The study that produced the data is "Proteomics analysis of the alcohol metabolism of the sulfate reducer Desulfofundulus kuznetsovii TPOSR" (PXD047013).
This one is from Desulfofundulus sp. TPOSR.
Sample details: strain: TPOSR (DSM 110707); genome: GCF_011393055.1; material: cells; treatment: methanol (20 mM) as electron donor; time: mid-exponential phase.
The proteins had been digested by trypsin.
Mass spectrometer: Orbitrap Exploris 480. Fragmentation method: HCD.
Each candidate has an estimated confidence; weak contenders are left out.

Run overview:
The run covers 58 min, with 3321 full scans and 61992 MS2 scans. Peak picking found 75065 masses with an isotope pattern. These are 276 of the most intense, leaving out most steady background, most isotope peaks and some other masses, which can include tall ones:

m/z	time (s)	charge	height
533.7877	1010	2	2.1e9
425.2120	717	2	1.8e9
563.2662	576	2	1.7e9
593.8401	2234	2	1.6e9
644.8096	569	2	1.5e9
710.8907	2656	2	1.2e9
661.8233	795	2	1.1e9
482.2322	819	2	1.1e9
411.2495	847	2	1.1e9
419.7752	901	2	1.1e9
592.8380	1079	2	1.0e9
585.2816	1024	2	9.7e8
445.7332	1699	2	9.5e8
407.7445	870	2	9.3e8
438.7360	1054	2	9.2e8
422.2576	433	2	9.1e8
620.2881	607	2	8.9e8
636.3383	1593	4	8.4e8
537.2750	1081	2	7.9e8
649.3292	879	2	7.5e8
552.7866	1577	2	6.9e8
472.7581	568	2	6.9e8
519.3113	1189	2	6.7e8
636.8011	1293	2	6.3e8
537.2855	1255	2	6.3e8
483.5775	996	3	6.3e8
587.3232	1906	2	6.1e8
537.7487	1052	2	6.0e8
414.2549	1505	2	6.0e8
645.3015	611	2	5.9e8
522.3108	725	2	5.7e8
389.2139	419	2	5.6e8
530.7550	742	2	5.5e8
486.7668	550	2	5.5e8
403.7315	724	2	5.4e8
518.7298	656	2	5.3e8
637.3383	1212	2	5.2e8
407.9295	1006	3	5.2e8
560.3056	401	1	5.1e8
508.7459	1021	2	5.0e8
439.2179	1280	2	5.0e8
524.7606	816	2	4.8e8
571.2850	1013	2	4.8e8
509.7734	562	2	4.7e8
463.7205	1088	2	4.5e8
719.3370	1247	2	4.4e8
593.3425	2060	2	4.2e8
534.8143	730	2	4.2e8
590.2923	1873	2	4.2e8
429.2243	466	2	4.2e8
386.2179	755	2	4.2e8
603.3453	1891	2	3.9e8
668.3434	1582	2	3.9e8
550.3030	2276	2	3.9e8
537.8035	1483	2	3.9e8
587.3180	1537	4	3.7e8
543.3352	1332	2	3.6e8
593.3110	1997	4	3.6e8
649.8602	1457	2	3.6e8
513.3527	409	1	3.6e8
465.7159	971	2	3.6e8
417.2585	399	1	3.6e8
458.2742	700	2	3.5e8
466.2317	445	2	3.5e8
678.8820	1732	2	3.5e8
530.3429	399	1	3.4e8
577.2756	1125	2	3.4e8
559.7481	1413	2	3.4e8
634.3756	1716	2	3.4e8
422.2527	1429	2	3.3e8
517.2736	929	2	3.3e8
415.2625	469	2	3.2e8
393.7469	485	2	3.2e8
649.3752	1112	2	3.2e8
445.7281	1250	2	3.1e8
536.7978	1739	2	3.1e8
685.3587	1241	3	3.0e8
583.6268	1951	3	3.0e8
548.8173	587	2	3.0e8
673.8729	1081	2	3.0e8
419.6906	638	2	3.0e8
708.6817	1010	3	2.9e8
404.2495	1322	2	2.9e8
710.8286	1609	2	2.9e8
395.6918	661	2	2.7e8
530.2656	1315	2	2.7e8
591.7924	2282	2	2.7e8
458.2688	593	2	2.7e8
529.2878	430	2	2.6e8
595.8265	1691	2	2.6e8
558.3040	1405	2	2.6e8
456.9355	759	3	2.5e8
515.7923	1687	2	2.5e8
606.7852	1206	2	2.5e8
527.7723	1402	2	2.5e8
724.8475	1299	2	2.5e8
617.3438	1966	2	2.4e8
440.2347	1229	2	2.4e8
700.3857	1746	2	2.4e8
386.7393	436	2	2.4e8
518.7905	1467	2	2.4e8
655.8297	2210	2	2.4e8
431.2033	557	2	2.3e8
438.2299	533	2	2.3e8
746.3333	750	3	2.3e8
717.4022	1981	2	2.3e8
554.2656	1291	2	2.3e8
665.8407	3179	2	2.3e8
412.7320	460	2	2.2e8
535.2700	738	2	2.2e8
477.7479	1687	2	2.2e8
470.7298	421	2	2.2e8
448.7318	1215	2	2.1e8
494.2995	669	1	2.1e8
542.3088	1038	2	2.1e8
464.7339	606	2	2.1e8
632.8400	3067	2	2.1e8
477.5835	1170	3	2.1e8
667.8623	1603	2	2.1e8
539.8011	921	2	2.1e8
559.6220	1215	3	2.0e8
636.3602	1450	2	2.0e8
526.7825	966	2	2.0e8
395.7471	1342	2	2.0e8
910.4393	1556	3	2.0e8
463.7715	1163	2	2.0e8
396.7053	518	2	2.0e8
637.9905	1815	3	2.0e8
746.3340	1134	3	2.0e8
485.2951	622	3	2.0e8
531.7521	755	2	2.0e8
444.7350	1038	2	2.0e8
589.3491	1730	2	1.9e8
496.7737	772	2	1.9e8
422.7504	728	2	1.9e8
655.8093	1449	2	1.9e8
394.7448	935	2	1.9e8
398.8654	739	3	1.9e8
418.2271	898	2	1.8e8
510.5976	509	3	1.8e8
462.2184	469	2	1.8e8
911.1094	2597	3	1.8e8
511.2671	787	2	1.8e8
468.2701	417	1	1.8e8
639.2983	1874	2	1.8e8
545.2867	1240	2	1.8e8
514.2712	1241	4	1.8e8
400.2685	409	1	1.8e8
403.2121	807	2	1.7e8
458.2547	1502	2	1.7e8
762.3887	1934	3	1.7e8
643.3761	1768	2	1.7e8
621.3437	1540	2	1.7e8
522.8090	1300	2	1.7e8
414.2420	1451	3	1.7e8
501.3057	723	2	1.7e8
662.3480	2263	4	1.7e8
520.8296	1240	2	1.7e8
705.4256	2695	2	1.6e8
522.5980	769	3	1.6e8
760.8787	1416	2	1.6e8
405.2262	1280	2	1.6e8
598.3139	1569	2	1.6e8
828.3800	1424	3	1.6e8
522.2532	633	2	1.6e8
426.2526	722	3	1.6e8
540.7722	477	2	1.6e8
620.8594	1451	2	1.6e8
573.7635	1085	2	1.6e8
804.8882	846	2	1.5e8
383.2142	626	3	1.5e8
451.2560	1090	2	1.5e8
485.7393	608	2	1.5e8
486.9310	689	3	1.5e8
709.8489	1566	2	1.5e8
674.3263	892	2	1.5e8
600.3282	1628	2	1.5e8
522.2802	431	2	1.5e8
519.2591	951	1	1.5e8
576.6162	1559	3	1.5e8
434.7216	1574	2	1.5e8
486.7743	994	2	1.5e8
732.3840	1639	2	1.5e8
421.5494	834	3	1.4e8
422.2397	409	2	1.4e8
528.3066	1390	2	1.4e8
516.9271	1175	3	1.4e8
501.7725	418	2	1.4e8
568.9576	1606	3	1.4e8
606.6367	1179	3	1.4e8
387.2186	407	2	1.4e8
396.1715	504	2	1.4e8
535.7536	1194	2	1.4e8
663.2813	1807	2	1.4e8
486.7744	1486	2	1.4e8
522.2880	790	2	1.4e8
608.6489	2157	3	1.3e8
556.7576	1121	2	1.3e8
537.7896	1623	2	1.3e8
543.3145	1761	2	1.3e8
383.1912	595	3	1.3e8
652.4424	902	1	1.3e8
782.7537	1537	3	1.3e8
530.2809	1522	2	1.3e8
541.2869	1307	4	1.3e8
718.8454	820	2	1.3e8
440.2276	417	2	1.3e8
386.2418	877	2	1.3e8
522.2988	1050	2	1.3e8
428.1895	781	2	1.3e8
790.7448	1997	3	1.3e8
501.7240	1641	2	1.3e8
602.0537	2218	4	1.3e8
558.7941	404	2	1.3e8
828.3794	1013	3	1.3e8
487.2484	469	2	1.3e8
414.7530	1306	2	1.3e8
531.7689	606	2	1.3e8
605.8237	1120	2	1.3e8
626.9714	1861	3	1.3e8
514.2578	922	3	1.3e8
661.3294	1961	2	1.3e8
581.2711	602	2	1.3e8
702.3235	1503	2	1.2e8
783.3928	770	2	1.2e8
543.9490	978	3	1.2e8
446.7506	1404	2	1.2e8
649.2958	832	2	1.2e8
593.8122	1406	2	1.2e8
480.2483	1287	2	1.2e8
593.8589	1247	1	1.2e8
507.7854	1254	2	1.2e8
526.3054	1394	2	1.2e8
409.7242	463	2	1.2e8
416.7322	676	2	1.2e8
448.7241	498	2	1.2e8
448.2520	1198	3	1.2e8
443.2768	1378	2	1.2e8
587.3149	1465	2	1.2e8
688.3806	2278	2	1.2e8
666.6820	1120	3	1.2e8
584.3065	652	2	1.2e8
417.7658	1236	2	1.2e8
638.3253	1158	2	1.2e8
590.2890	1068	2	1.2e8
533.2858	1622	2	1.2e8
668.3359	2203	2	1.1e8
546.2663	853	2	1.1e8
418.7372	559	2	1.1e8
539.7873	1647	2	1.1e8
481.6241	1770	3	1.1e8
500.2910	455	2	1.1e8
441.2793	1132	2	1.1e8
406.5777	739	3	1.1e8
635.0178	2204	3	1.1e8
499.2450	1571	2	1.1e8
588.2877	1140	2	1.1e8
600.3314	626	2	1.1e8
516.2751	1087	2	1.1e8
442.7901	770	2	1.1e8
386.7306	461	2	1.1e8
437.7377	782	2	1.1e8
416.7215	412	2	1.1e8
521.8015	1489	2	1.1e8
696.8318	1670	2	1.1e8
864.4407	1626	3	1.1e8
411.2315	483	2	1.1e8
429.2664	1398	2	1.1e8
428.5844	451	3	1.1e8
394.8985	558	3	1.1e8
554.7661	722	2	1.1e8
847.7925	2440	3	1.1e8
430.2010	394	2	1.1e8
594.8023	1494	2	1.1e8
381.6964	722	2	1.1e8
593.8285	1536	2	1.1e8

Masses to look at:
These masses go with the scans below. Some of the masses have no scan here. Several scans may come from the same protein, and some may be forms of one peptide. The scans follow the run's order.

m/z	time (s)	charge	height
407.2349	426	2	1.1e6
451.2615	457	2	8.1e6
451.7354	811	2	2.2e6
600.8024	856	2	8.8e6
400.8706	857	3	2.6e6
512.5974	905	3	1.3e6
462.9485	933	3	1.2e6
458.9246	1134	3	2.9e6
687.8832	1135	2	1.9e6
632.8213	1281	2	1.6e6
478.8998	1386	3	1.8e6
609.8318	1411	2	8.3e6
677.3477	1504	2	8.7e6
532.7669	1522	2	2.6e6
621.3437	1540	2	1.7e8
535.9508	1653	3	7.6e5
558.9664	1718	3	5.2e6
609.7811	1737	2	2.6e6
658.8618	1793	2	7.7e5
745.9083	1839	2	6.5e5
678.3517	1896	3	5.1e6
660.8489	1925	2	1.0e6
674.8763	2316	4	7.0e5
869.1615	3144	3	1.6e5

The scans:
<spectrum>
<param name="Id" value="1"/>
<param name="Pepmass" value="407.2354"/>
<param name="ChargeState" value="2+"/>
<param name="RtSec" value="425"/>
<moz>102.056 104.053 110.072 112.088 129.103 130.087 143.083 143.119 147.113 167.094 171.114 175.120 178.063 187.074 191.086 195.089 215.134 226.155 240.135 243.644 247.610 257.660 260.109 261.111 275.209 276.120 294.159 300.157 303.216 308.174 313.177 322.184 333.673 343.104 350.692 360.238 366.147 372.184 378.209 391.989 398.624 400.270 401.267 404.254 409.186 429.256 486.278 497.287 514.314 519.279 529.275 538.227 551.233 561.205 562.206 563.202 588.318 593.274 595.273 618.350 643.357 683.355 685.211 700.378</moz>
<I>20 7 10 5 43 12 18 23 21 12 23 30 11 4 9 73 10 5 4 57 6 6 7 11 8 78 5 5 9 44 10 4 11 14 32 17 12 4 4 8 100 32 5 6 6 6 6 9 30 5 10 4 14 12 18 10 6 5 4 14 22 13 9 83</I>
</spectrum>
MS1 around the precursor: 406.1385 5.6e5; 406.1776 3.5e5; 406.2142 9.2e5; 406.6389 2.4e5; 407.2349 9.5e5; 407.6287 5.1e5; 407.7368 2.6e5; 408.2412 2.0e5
Peptide candidates:
1. LGENPKR	confident
Peak assignments:
175.120: y1 +R
303.216: y2 +K
400.270: y3 +P
514.314: y4 +N
257.660: y4²⁺
643.357: y5 +E
322.184: y5²⁺
700.378: y6 +G
350.692: y6²⁺
171.114: b2 +LG
300.157: b3 +E
497.287: y4-NH3
313.177: y5-H2O²⁺
683.355: y6-NH3
143.119: a2
102.056: imm E
112.088: imm R-NH3

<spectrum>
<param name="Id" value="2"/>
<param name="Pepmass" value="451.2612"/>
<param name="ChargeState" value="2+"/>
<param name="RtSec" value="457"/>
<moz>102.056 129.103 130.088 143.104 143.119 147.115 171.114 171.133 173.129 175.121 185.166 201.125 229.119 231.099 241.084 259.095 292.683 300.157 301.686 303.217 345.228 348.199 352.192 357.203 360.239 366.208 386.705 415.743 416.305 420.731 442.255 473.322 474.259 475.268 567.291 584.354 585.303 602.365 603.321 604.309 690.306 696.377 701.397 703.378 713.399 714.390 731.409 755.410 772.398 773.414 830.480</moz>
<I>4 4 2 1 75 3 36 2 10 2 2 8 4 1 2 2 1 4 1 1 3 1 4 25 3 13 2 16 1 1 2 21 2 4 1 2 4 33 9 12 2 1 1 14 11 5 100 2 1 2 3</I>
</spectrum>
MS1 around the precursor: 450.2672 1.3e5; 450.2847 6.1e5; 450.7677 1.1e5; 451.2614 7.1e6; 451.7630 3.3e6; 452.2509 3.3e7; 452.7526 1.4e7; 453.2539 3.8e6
Peptide candidates:
1. AVEEGLRK	confident
Peak assignments:
147.115: y1 +K
303.217: y2 +R
473.322: y4 +GL
602.365: y5 +E
301.686: y5²⁺
731.409: y6 +E
366.208: y6²⁺
830.480: y7 +V
415.743: y7²⁺
171.114: b2 +AV
300.157: b3 +E
755.410: b7
129.103: y1-H2O
130.088: y1-NH3
584.354: y5-H2O
292.683: y5-H2O²⁺
713.399: y6-H2O
357.203: y6-H2O²⁺
143.119: a2
442.255: prec-H2O²⁺
201.125: internal VE-CO
229.119: internal VE
231.099: internal EE-CO
241.084: internal EE-H2O
259.095: internal EE
102.056: imm E

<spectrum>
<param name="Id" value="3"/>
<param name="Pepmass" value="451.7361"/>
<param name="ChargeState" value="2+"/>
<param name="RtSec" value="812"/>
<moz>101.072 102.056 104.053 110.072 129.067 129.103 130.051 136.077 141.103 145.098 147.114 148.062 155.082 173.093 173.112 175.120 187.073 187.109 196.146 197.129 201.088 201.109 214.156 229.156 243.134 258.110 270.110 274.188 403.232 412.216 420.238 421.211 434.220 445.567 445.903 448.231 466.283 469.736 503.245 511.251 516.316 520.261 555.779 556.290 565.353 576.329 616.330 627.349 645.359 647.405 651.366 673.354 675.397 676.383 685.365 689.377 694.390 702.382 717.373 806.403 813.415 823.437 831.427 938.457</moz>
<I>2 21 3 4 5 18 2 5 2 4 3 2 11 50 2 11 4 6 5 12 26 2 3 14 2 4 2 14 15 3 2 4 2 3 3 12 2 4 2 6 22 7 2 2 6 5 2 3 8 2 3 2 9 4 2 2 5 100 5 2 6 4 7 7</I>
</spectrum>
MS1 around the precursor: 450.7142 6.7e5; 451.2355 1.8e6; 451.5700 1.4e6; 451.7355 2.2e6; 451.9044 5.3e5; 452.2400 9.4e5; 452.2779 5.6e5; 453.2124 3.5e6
Peptide candidates:
1. AEGELVER	confident
Peak assignments:
175.120: y1 +R
403.232: y3 +VE
516.316: y4 +L
645.359: y5 +E
702.382: y6 +G
831.427: y7 +E
201.088: b2 +AE
258.110: b3 +G
627.349: y5-H2O
813.415: y7-H2O
173.093: a2
187.073: internal EG
243.134: internal EL
102.056: imm E

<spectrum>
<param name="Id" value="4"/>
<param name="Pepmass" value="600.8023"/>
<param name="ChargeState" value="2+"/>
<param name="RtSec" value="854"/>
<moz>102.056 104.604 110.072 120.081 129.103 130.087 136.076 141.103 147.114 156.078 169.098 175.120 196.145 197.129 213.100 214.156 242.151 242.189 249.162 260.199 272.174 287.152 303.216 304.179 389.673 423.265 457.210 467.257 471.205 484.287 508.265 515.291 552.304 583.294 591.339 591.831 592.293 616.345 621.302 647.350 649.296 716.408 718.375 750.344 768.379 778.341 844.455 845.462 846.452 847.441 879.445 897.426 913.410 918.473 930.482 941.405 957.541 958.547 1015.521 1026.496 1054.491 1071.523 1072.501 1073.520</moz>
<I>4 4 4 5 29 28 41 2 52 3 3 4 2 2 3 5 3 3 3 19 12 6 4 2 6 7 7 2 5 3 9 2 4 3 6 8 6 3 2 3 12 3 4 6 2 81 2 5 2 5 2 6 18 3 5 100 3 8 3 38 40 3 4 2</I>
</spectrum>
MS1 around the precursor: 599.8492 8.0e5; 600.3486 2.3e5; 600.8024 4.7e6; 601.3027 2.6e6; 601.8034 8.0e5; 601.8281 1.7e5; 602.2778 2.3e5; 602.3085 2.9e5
Peptide candidates:
1. FRESEEYIK	confident
Peak assignments:
147.114: y1 +K
260.199: y2 +I
423.265: y3 +Y
552.304: y4 +E
768.379: y6 +SE
897.426: y7 +E
304.179: b2 +FR
649.296: b5 +ESE
778.341: b6 +E
389.673: b6²⁺
941.405: b7 +Y
471.205: b7²⁺
1054.491: b8 +I
129.103: y1-H2O
130.087: y1-NH3
242.189: y2-H2O
287.152: b2-NH3
621.302: a5
750.344: a6
913.410: a7
1026.496: a8
592.293: prec-NH3²⁺
102.056: imm E
120.081: imm F
136.076: imm Y

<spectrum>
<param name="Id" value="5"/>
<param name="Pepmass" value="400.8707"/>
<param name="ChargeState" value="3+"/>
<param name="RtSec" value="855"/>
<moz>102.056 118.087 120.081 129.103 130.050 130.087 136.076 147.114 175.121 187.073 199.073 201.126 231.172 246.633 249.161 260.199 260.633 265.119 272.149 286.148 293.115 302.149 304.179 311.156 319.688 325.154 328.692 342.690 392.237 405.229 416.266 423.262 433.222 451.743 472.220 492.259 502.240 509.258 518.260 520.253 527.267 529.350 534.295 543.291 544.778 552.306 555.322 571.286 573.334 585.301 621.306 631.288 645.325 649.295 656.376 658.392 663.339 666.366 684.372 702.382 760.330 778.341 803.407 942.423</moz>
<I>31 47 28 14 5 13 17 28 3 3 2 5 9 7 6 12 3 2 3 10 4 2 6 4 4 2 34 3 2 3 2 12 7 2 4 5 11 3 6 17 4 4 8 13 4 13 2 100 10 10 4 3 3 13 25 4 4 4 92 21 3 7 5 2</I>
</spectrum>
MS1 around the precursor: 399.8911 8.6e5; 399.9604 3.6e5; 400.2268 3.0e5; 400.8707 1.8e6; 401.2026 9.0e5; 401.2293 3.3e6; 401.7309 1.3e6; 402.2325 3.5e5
The same neutral mass as scan 4, in a different charge state and at about the same time. Shared peaks include that scan's b2, b5, b6, y1, y2, y3 and y4.
Peptide candidates:
1. FRESEEYIK	confident
Peak assignments:
147.114: y1 +K
260.199: y2 +I
423.262: y3 +Y
552.306: y4 +E
527.267: y8²⁺
304.179: b2 +FR
433.222: b3 +E
520.253: b4 +S
260.633: b4²⁺
649.295: b5 +E
325.154: b5²⁺
778.341: b6 +E
129.103: y1-H2O
130.087: y1-NH3
534.295: y4-H2O
663.339: y5-H2O
518.260: y8-H2O²⁺
502.240: b4-H2O
631.288: b5-H2O
760.330: b6-H2O
405.229: a3
492.259: a4
621.306: a5
102.056: imm E
120.081: imm F
136.076: imm Y

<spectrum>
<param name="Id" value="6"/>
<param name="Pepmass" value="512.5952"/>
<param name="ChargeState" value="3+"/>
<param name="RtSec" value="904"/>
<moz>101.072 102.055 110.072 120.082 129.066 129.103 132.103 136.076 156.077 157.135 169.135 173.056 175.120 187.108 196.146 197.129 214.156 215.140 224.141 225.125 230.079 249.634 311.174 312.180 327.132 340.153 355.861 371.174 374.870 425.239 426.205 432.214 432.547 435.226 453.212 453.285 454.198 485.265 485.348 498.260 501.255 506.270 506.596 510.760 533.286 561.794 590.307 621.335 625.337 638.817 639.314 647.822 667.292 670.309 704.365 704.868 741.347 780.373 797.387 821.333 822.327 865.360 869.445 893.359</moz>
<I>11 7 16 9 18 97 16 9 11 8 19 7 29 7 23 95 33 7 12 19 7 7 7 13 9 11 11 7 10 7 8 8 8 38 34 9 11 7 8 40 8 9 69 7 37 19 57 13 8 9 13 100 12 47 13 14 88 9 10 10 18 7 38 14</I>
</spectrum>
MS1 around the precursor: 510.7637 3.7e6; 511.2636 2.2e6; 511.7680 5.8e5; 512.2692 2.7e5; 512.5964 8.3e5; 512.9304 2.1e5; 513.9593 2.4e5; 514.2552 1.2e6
Peptide candidates:
1. QIDGGPVKAGDWHR	probable
Peak assignments:
175.120: y1 +R
312.180: y2 +H
498.260: y3 +W
249.634: y3²⁺
670.309: y5 +GD
741.347: y6 +A
371.174: y6²⁺
869.445: y7 +K
435.226: y7²⁺
533.286: y9²⁺ +PV
561.794: y10²⁺ +G
590.307: y11²⁺ +G
647.822: y12²⁺ +D
432.214: y12³⁺
704.365: y13²⁺ +I
638.817: y12-H2O²⁺
639.314: y12-NH3²⁺
224.141: b2-H2O
225.125: b2-NH3
340.153: b3-NH3
453.212: b5-H2O
454.198: b5-NH3
510.760: b11-H2O²⁺
101.072: a1
214.156: a2
506.596: prec-H2O³⁺
129.066: internal AG
169.135: internal PV-CO
173.056: internal DG
197.129: internal PV
230.079: internal DGG
311.174: internal GGPV
327.132: internal DGGP
453.285: internal PVKAG
110.072: imm H
432.547: y12³⁺ 13C
704.868: y13²⁺ 13C

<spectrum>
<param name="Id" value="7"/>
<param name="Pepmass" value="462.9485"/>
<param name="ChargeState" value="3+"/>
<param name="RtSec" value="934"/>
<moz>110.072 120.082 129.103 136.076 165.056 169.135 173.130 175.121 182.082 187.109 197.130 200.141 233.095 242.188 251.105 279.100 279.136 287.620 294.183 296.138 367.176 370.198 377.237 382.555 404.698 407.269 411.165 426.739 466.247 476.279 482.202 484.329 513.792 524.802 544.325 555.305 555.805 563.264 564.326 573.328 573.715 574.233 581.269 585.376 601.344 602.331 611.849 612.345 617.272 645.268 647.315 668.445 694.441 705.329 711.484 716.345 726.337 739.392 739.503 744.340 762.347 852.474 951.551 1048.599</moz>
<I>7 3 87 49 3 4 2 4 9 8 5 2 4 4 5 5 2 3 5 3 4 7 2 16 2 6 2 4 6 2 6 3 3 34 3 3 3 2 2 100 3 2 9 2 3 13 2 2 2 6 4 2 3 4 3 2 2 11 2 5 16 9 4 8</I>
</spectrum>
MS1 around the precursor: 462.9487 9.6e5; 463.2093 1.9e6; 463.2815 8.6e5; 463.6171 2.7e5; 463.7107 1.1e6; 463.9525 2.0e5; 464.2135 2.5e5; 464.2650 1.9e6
Peptide candidates:
1. IKPPVLHGEQIR	confident
Peak assignments:
175.121: y1 +R
602.331: y5
739.392: y6 +H
370.198: y6²⁺
852.474: y7 +L
426.739: y7²⁺
951.551: y8 +V
476.279: y8²⁺
1048.599: y9 +P
524.802: y9²⁺
573.328: y10²⁺ +P
382.555: y10³⁺
242.188: b2 +IK
564.326: y10-H2O²⁺
294.183: internal PPV
407.269: internal PPVL
544.325: internal PPVLH
110.072: imm H

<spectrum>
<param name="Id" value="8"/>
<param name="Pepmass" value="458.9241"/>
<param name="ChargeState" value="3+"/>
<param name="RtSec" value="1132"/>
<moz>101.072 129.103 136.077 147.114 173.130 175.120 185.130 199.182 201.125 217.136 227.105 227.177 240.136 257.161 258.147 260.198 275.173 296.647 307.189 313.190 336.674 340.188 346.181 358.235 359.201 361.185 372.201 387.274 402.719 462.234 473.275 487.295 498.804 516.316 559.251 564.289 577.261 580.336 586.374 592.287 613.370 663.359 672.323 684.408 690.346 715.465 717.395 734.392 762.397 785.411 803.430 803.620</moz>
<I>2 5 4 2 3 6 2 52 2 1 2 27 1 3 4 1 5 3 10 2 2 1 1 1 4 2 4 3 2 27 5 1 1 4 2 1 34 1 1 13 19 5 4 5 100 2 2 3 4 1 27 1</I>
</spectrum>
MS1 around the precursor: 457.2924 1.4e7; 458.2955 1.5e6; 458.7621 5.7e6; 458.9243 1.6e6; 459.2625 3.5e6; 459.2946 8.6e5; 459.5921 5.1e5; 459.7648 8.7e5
Peptide candidates:
1. RSQYGVAPELVR	confident
Peak assignments:
175.120: y1 +R
387.274: y3 +LV
516.316: y4 +E
613.370: y5 +P
307.189: y5²⁺
684.408: y6 +A
372.201: b3 +RSQ
592.287: b5 +YG
296.647: b5²⁺
346.181: b6²⁺ +V
762.397: b7 +A
257.161: y2-NH3
564.289: a5
101.072: imm Q
136.077: imm Y

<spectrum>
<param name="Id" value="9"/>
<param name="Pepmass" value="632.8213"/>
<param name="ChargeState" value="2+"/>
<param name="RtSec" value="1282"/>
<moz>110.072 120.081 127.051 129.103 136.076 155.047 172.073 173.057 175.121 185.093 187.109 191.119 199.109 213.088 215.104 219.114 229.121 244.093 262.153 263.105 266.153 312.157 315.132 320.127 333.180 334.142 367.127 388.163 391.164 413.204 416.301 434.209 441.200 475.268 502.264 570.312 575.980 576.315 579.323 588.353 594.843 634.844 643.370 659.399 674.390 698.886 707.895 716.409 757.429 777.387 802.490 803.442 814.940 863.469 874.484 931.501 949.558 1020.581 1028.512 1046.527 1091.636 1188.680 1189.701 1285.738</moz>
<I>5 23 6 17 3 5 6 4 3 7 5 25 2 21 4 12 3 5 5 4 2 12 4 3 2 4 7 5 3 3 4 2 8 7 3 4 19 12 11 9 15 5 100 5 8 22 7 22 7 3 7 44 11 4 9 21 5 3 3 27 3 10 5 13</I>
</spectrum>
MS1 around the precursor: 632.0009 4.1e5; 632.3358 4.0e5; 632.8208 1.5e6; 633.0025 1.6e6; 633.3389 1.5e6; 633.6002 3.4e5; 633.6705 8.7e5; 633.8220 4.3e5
Peptide candidates:
1. AFDGASGALNVSR	confident
Peak assignments:
175.121: y1 +R
262.153: y2 +S
475.268: y4 +NV
588.353: y5 +L
716.409: y7 +GA
803.442: y8 +S
874.484: y9 +A
931.501: y10 +G
1046.527: y11 +D
219.114: b2 +AF
334.142: b3 +D
391.164: b4 +G
1028.512: y11-H2O
191.119: a2
244.093: internal DGA
320.127: internal FDG
120.081: imm F

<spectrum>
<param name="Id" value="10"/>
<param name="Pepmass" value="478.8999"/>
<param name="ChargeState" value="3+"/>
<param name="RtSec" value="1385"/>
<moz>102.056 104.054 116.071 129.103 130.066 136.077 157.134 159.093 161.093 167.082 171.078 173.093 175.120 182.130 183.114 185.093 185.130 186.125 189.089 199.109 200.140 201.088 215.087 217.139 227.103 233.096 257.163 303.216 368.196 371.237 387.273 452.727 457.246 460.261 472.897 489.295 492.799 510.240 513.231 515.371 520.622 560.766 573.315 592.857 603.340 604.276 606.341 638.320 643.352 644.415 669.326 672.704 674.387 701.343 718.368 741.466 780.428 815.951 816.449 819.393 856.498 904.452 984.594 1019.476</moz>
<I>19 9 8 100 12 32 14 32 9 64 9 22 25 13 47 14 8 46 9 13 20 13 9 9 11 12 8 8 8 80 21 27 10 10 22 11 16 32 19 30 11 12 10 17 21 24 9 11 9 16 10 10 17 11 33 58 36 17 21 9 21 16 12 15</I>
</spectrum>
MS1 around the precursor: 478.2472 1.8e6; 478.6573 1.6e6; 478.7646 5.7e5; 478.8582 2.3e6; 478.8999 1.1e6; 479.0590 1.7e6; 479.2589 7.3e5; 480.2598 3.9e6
Peptide candidates:
1. QVSTDWDNWKR	confident
Peak assignments:
175.120: y1 +R
303.216: y2 +K
489.295: y3 +W
603.340: y4 +N
718.368: y5 +D
904.452: y6 +W
452.727: y6²⁺
1019.476: y7 +D
510.240: y7²⁺
560.766: y8²⁺ +T
604.276: y9²⁺ +S
701.343: y5-NH3
513.231: b5-H2O
200.140: a2
472.897: prec-H2O³⁺
159.093: imm W

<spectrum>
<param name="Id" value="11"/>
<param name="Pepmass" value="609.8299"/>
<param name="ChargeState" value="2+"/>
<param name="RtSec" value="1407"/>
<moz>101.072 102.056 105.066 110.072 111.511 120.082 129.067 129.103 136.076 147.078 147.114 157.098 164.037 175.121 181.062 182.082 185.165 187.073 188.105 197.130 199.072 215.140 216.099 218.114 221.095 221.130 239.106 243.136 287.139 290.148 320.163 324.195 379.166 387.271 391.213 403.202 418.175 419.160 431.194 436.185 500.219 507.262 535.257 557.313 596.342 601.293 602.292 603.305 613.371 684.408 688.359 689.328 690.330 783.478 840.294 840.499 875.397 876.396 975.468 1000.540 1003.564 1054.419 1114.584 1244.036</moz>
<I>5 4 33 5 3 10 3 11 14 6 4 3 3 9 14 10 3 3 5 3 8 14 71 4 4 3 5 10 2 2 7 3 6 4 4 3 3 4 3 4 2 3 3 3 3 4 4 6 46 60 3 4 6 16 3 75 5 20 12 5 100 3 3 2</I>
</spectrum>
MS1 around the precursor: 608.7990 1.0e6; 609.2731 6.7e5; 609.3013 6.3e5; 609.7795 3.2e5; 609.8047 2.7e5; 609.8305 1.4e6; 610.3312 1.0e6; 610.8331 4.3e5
Against scan 8, the neutral mass is about 156.11 Da lighter. The peaks in common include that scan's y1, y3, y5 and y6. Shifted by that mass: that scan's b3 to 216.099 (b2 here), b5 to 436.185 (b4 here).
Peptide candidates:
1. SQYGVAPELVR	confident
Peak assignments:
175.121: y1 +R
387.271: y3 +LV
613.371: y5 +PE
684.408: y6 +A
783.478: y7 +V
840.499: y8 +G
1003.564: y9 +Y
216.099: b2 +SQ
379.166: b3 +Y
436.185: b4 +G
535.257: b5 +V
596.342: y5-NH3
557.313: y10-H2O²⁺
199.072: b2-NH3
418.175: b4-H2O
419.160: b4-NH3
188.105: a2
507.262: a5
129.103: internal GV-CO
157.098: internal GV
215.140: internal EL-CO
221.095: internal YG
243.136: internal EL
320.163: internal YGV
101.072: imm Q
102.056: imm E
136.076: imm Y

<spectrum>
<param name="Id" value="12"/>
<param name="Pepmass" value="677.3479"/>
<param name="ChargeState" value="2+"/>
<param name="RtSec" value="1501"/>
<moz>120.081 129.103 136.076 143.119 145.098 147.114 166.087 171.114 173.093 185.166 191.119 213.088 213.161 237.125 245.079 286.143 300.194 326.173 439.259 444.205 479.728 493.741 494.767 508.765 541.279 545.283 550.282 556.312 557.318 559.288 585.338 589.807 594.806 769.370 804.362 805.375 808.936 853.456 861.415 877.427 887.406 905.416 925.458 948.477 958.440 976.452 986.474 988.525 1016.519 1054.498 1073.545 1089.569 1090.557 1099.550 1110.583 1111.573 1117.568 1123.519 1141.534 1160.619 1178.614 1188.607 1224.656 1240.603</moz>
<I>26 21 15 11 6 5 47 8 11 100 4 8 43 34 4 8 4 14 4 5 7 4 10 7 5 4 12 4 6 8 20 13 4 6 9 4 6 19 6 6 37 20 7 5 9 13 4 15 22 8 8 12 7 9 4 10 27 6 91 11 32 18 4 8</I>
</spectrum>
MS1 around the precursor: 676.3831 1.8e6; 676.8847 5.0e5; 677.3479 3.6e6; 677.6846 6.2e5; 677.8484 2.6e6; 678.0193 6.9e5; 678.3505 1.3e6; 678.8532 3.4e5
Peptide candidates:
1. LVSERPGNYTAF	confident
Peak assignments:
166.087: y1 +F
237.125: y2 +A
925.458: y8
1054.498: y9 +E
1141.534: y10 +S
1240.603: y11 +V
213.161: b2 +LV
300.194: b3 +S
585.338: b5 +ER
853.456: b8 +PGN
1016.519: b9 +Y
508.765: b9²⁺
1117.568: b10 +T
559.288: b10²⁺
1188.607: b11 +A
594.806: b11²⁺
1123.519: y10-H2O
1099.550: b10-H2O
550.282: b10-H2O²⁺
185.166: a2
988.525: a9
1089.569: a10
1160.619: a11
145.098: internal TA-CO
173.093: internal TA
120.081: imm F
136.076: imm Y

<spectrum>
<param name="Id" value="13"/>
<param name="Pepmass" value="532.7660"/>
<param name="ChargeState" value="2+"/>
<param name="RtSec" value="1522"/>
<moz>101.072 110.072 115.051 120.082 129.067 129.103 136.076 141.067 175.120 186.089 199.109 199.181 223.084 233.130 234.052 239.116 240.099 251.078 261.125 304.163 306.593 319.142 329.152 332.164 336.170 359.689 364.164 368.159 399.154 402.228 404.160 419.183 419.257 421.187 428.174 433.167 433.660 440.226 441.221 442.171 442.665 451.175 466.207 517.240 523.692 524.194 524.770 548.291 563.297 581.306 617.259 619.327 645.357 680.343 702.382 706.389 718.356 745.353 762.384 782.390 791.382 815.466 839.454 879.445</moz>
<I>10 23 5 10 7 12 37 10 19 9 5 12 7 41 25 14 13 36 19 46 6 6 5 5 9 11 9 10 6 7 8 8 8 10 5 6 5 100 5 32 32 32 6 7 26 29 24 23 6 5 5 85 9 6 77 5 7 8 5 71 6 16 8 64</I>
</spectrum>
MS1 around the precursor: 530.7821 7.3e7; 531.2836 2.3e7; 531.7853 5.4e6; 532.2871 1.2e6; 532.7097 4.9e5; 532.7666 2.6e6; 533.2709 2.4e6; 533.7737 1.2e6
Peptide candidates:
1. GGAPYAEMLR	confident
Peak assignments:
175.120: y1 +R
548.291: y4 +EML
619.327: y5 +A
782.390: y6 +Y
879.445: y7 +P
440.226: y7²⁺
115.051: b2 +GG
186.089: b3 +A
517.240: b6 +PYA
332.164: internal APY
136.076: imm Y

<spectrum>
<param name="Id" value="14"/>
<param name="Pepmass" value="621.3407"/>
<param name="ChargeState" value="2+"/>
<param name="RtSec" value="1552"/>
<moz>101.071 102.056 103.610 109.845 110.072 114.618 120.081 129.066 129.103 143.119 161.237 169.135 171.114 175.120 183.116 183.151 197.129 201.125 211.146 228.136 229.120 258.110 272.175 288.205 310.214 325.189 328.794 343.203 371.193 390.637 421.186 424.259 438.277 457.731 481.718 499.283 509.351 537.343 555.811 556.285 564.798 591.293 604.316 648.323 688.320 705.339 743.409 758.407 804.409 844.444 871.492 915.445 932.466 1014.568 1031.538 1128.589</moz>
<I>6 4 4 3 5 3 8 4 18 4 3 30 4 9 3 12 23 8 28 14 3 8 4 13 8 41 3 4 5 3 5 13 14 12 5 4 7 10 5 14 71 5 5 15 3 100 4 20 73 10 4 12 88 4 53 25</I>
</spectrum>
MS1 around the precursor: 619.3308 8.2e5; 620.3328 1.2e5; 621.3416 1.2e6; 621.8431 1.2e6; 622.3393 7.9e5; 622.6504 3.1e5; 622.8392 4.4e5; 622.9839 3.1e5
Peptide candidates:
1. IPVQVGGGIRDM	confident
Peak assignments:
421.186: y3 +RDM
591.293: y5 +GI
648.323: y6 +G
705.339: y7 +G
804.409: y8 +V
932.466: y9 +Q
1031.538: y10 +V
1128.589: y11 +P
564.798: y11²⁺
211.146: b2 +IP
310.214: b3 +V
438.277: b4 +Q
537.343: b5 +V
688.320: y7-NH3
915.445: y9-NH3
457.731: y9-H2O²⁺
556.285: y11-NH3²⁺
183.151: a2
509.351: a5
143.119: internal GI-CO
169.135: internal PV-CO
171.114: internal GI
197.129: internal PV
228.136: internal VQ
325.189: internal PVQ
424.259: internal PVQV
101.071: imm Q

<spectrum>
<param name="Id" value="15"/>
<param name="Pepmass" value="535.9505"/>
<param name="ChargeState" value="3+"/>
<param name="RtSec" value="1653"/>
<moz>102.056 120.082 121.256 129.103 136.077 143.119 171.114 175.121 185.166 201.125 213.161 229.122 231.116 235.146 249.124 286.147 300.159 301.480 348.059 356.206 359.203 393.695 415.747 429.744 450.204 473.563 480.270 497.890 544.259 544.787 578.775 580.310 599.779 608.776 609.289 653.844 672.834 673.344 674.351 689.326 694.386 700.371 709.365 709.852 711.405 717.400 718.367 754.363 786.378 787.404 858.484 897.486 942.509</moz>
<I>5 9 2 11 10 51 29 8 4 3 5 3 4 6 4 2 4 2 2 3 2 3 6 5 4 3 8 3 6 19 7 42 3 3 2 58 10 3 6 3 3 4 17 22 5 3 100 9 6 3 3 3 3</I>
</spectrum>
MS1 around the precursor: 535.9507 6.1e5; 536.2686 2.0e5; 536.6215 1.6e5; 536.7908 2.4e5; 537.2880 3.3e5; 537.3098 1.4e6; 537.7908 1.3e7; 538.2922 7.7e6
Peptide candidates:
1. AVEFAEELGISRER	confident
Peak assignments:
175.121: y1 +R
717.400: y6
359.203: y6²⁺
415.747: y7²⁺ +L
480.270: y8²⁺ +E
544.787: y9²⁺ +E
580.310: y10²⁺ +A
653.844: y11²⁺ +F
718.367: y12²⁺ +E
171.114: b2 +AV
300.159: b3 +E
700.371: y6-NH3
942.509: y8-NH3
709.365: y12-H2O²⁺
709.852: y12-NH3²⁺
143.119: a2
201.125: internal IS
229.122: internal VE
102.056: imm E
120.082: imm F

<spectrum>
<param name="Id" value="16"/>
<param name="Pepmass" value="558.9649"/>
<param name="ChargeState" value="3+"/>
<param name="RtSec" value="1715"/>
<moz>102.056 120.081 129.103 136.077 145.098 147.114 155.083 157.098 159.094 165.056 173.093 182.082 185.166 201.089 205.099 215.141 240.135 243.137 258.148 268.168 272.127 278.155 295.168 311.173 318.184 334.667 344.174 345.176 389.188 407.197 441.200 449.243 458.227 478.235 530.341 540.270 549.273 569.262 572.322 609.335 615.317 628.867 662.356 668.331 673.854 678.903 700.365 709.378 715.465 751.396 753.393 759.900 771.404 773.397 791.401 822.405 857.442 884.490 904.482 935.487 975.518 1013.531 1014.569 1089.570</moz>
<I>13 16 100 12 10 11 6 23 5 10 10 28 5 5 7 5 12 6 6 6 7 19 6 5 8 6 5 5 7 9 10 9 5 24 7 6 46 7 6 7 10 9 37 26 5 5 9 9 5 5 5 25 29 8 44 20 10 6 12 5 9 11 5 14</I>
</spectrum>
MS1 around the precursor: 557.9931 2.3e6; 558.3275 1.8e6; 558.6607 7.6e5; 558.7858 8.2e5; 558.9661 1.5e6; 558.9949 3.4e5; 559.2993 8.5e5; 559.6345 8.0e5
Peptide candidates:
1. GVTAEKNALELAAEMK	confident
Peak assignments:
147.114: y1 +K
278.155: y2 +M
407.197: y3 +E
478.235: y4 +A
549.273: y5 +A
662.356: y6 +L
791.401: y7 +E
904.482: y8 +L
975.518: y9 +A
1089.570: y10 +N
609.335: y11²⁺ +K
673.854: y12²⁺ +E
709.378: y13²⁺ +A
759.900: y14²⁺ +T
157.098: b2 +GV
258.148: b3 +T
458.227: b5 +AE
700.365: b7 +KN
771.404: b8 +A
884.490: b9 +L
1013.531: b10 +E
389.188: y3-H2O
773.397: y7-H2O
240.135: b3-H2O
311.173: b4-H2O
753.393: b8-H2O
129.103: a2
145.098: internal TA-CO
155.083: internal TA-H2O
173.093: internal TA
201.089: internal AE
215.141: internal LE-CO
243.137: internal LE
272.127: internal AAE
102.056: imm E

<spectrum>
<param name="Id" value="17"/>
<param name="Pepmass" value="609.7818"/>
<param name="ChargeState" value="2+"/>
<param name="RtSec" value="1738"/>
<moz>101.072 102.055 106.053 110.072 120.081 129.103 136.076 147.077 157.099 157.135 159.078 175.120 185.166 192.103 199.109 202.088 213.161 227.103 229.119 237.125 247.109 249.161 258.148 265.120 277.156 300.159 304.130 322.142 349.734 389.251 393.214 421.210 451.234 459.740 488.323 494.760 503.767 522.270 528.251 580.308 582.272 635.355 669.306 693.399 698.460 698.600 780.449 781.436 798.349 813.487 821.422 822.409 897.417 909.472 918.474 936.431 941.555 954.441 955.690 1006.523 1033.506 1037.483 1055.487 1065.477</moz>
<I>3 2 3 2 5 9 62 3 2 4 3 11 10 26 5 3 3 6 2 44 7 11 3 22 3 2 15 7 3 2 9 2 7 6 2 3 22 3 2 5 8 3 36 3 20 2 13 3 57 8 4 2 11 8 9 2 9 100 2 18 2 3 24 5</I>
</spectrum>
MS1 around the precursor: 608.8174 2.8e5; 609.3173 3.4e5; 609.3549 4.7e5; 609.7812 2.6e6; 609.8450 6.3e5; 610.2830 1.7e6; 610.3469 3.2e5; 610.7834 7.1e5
Peptide candidates:
1. YTGVESMFER	confident
Peak assignments:
175.120: y1 +R
451.234: y3 +FE
582.272: y4 +M
669.306: y5 +S
798.349: y6 +E
897.417: y7 +V
954.441: y8 +G
1055.487: y9 +T
528.251: y9²⁺
265.120: b2 +YT
322.142: b3 +G
421.210: b4 +V
936.431: y8-H2O
1037.483: y9-H2O
247.109: b2-H2O
304.130: b3-H2O
237.125: a2
393.214: a4
129.103: internal GV-CO
157.099: internal GV
159.078: internal TG
229.119: internal VE
258.148: internal TGV
102.055: imm E
120.081: imm F
136.076: imm Y

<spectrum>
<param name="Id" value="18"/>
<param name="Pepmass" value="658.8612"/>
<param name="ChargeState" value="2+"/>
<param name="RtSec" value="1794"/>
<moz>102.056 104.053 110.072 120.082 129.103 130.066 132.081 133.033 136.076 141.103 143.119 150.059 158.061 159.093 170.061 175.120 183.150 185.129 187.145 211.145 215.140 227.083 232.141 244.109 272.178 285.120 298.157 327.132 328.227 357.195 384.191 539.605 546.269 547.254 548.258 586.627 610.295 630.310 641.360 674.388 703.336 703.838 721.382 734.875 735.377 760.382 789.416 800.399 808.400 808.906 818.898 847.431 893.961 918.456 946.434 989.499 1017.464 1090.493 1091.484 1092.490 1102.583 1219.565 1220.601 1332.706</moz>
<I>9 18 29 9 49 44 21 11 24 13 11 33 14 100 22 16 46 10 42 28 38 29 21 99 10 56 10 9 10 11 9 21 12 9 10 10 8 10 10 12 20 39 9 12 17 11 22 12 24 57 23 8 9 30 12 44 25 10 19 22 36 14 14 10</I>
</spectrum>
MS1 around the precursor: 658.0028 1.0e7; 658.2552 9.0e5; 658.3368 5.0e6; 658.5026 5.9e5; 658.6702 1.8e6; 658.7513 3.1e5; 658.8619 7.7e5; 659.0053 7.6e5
Peptide candidates:
1. TLLAEDLDTAVR	confident
Peak assignments:
175.120: y1 +R
674.388: y6
789.416: y7 +D
918.456: y8 +E
989.499: y9 +A
1102.583: y10 +L
215.140: b2 +TL
328.227: b3 +L
187.145: a2
102.056: imm E

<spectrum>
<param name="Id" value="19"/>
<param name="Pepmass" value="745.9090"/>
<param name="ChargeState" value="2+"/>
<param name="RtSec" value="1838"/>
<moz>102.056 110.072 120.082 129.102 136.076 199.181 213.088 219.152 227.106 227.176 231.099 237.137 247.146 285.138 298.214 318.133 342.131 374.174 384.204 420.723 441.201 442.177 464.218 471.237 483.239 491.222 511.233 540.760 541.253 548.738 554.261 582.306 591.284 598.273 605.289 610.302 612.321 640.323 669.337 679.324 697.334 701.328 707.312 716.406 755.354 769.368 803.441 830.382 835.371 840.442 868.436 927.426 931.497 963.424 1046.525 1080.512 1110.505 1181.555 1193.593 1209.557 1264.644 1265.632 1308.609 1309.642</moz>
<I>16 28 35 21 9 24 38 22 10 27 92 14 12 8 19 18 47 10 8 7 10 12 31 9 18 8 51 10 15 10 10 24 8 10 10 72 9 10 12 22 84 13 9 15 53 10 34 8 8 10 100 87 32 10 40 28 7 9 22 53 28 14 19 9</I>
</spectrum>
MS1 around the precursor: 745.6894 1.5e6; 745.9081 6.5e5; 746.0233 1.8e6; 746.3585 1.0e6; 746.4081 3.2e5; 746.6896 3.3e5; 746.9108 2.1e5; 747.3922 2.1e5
Against scan 9, the neutral mass is about 226.18 Da heavier. The peaks in common include scan 9's y7, y8, y10 and y11.
Peptide candidates:
1. ILAFDGASGALNVSR	probable
Peak assignments:
716.406: y7
803.441: y8 +S
931.497: y10 +GA
1046.525: y11 +D
1193.593: y12 +F
1264.644: y13 +A
227.176: b2 +IL
298.214: b3 +A
199.181: a2
120.082: imm F

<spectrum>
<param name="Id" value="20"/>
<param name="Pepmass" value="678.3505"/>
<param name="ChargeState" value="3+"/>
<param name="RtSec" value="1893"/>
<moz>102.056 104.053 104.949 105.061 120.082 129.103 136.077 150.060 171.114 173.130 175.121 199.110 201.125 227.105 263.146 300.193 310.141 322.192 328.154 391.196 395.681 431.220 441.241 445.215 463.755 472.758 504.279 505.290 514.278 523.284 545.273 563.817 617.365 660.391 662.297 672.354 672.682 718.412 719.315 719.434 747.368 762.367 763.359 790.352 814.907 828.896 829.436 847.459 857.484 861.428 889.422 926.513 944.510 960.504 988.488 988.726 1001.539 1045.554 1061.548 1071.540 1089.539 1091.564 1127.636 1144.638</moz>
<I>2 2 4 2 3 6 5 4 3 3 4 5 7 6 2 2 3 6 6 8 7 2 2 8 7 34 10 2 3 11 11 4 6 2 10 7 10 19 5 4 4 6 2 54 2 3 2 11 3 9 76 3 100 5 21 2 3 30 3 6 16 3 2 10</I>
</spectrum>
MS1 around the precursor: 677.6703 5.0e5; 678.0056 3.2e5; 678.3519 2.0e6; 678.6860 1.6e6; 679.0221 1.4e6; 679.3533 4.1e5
Peptide candidates:
1. NRFEDGAVVTPETLLSER	confident
Peak assignments:
175.121: y1 +R
391.196: y3 +SE
504.279: y4 +L
617.365: y5 +L
718.412: y6 +T
847.459: y7 +E
944.510: y8 +P
472.758: y8²⁺
1045.554: y9 +T
523.284: y9²⁺
1144.638: y10 +V
662.297: b5
719.315: b6 +G
790.352: b7 +A
395.681: b7²⁺
889.422: b8 +V
445.215: b8²⁺
988.488: b9 +V
1089.539: b10 +T
545.273: b10²⁺
463.755: y8-H2O²⁺
514.278: y9-H2O²⁺
563.817: y10-H2O²⁺
861.428: a8
1061.548: a10
672.354: prec-H2O³⁺
672.682: prec-NH3³⁺
171.114: internal AV
173.130: internal VT-CO
199.110: internal TP
201.125: internal VT
227.105: internal PE
300.193: internal VVT
310.141: internal TPE-H2O
328.154: internal TPE
441.241: internal PETL
102.056: imm E
120.082: imm F

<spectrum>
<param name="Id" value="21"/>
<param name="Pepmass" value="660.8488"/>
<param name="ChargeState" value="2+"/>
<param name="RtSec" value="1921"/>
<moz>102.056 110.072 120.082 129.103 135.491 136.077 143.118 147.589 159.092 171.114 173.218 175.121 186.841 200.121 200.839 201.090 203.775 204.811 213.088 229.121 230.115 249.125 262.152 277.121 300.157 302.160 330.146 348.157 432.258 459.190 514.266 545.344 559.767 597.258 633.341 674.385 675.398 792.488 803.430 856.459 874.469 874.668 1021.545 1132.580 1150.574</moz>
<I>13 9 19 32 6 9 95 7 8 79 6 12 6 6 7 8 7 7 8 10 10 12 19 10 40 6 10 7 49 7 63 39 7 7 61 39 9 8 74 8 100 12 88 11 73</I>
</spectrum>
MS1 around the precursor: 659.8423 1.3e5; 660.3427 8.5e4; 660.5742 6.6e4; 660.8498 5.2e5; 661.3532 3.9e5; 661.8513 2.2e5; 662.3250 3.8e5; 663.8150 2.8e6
Compared with scan 15, this peptide measures about 285.15 Da lighter. The peaks in common include that scan's b2, b3 and y1. Shifted by that mass: that scan's y6 to 432.258 (y4 here).
Peptide candidates:
1. AVEFAEELGISR	confident
Peak assignments:
175.121: y1 +R
262.152: y2 +S
432.258: y4 +GI
545.344: y5 +L
674.385: y6 +E
803.430: y7 +E
874.469: y8 +A
1021.545: y9 +F
1150.574: y10 +E
171.114: b2 +AV
300.157: b3 +E
856.459: y8-H2O
1132.580: y10-H2O
143.118: a2
229.121: internal VE
249.125: internal EF-CO
277.121: internal EF
330.146: internal EFA-H2O
348.157: internal EFA
102.056: imm E
120.082: imm F

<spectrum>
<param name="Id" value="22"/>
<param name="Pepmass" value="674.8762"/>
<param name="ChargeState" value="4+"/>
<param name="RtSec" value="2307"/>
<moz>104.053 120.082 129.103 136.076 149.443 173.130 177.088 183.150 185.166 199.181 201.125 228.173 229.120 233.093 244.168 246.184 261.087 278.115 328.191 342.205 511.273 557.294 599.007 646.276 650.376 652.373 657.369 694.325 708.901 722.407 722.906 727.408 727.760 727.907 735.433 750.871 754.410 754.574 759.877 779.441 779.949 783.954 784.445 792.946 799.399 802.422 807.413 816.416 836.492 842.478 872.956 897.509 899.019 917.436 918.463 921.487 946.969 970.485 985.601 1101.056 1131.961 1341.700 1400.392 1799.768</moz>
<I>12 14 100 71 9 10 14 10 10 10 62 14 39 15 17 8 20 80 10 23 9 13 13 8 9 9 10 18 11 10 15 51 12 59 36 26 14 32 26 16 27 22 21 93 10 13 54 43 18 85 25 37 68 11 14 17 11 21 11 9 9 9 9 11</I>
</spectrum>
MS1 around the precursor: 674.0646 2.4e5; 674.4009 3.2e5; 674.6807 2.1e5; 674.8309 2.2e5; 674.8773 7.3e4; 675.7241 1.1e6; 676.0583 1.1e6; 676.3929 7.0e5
Peptide candidates: no reliable match

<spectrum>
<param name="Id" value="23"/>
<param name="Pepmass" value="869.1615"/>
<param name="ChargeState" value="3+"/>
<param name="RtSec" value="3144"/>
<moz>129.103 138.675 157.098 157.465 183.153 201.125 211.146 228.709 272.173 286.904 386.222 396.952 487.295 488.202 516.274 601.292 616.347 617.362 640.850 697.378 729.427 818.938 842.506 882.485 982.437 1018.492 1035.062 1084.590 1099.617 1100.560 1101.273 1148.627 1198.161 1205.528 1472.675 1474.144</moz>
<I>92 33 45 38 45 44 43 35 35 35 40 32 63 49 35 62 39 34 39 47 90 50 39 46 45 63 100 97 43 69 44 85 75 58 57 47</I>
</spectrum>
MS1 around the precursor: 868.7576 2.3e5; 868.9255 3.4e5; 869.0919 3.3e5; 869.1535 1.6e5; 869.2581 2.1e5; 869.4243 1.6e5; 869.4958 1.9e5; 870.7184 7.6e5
Peptide candidates:
1. IPVQVGGGIRDMAVIEQLLELGAAR	probable
Peak assignments:
487.295: y5
616.347: y6 +E
729.427: y7 +L
842.506: y8 +L
1099.617: y10 +EQ
1035.062: y20²⁺
1084.590: y21²⁺ +V
1148.627: y22²⁺ +Q
1198.161: y23²⁺ +V
211.146: b2 +IP
697.378: b14²⁺
882.485: b17²⁺ +IEQ
183.153: a2
129.103: internal VG-CO
157.098: internal VG

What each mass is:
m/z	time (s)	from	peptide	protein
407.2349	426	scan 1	LGENPKR	Amidohydrolase family protein (A0A6N7IRB5)
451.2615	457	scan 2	AVEEGLRK	DUF1640 domain-containing protein (A0A1M6IH88)
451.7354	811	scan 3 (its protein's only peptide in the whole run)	AEGELVER	CRISPR-associated helicase, Cas3 family (A0A1M6FEN1) (rests on one peptide)
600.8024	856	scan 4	FRESEEYIK	LarA-like N-terminal domain-containing protein (A0A1M6F9H2)
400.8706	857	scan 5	FRESEEYIK	LarA-like N-terminal domain-containing protein (A0A1M6F9H2)
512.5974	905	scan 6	QIDGGPVKAGDWHR	HepT-like domain-containing protein (A0A1M6K3R2)
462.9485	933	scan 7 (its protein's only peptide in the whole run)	IKPPVLHGEQIR	priA (rests on one peptide)
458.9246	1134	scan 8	RSQYGVAPELVR	LarA-like N-terminal domain-containing protein (A0A1M6F9H2)
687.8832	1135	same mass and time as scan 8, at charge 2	RSQYGVAPELVR	LarA-like N-terminal domain-containing protein (A0A1M6F9H2)
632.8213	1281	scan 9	AFDGASGALNVSR	LarA-like N-terminal domain-containing protein (A0A1M6F9H2)
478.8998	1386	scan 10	QVSTDWDNWKR	DUF3243 domain-containing protein (A0A1M6GHW1)
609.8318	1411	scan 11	SQYGVAPELVR	LarA-like N-terminal domain-containing protein (A0A1M6F9H2)
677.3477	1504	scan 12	LVSERPGNYTAF	DUF3243 domain-containing protein (A0A1M6GHW1)
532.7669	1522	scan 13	GGAPYAEMLR	LarA-like N-terminal domain-containing protein (A0A1M6F9H2)
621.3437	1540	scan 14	IPVQVGGGIRDM	hisA
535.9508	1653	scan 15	AVEFAEELGISRER	DUF3243 domain-containing protein (A0A1M6GHW1)
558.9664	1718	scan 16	GVTAEKNALELAAEMK	hisA
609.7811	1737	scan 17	YTGVESMFER	HepT-like domain-containing protein (A0A1M6K3R2)
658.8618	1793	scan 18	TLLAEDLDTAVR	LarA-like N-terminal domain-containing protein (A0A1M6F9H2)
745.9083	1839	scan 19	ILAFDGASGALNVSR	LarA-like N-terminal domain-containing protein (A0A1M6F9H2)
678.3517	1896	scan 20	NRFEDGAVVTPETLLSER	rplO
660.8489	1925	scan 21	AVEFAEELGISR	DUF3243 domain-containing protein (A0A1M6GHW1)
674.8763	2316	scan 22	unknown	-
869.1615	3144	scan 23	IPVQVGGGIRDMAVIEQLLELGAAR	hisA

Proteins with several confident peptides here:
- Scans 4, 5, 8, 9, 11, 13, 18 and 19: 7 peptides of LarA-like N-terminal domain-containing protein (SAMN02745219_01411, A0A1M6F9H2, Desulfofundulus thermosubterraneus). These scans cover residues 13-24, 94-103, 128-136, 405-416 and 427-441 of its 480 residues.
- Scans 6 and 17: 2 peptides of HepT-like domain-containing protein (SAMN02745219_02782, A0A1M6K3R2, Desulfofundulus thermosubterraneus). These scans cover residues 62-71 and 75-88 of its 174 residues.
- Scans 10, 12, 15 and 21: 4 peptides of DUF3243 domain-containing protein (SAMN02745219_01740, A0A1M6GHW1, Desulfofundulus thermosubterraneus). These scans cover residues 5-15, 20-33 and 81-92 of its 92 residues.
- Scans 14, 16 and 23: 3 peptides of 1-(5-phosphoribosyl)-5-[(5-phosphoribosylamino)methylideneamino] imidazole-4-carboxamide isomerase (hisA, A0A1M6IUJ5, Desulfofundulus thermosubterraneus). These scans cover residues 75-99 and 141-156 of its 248 residues.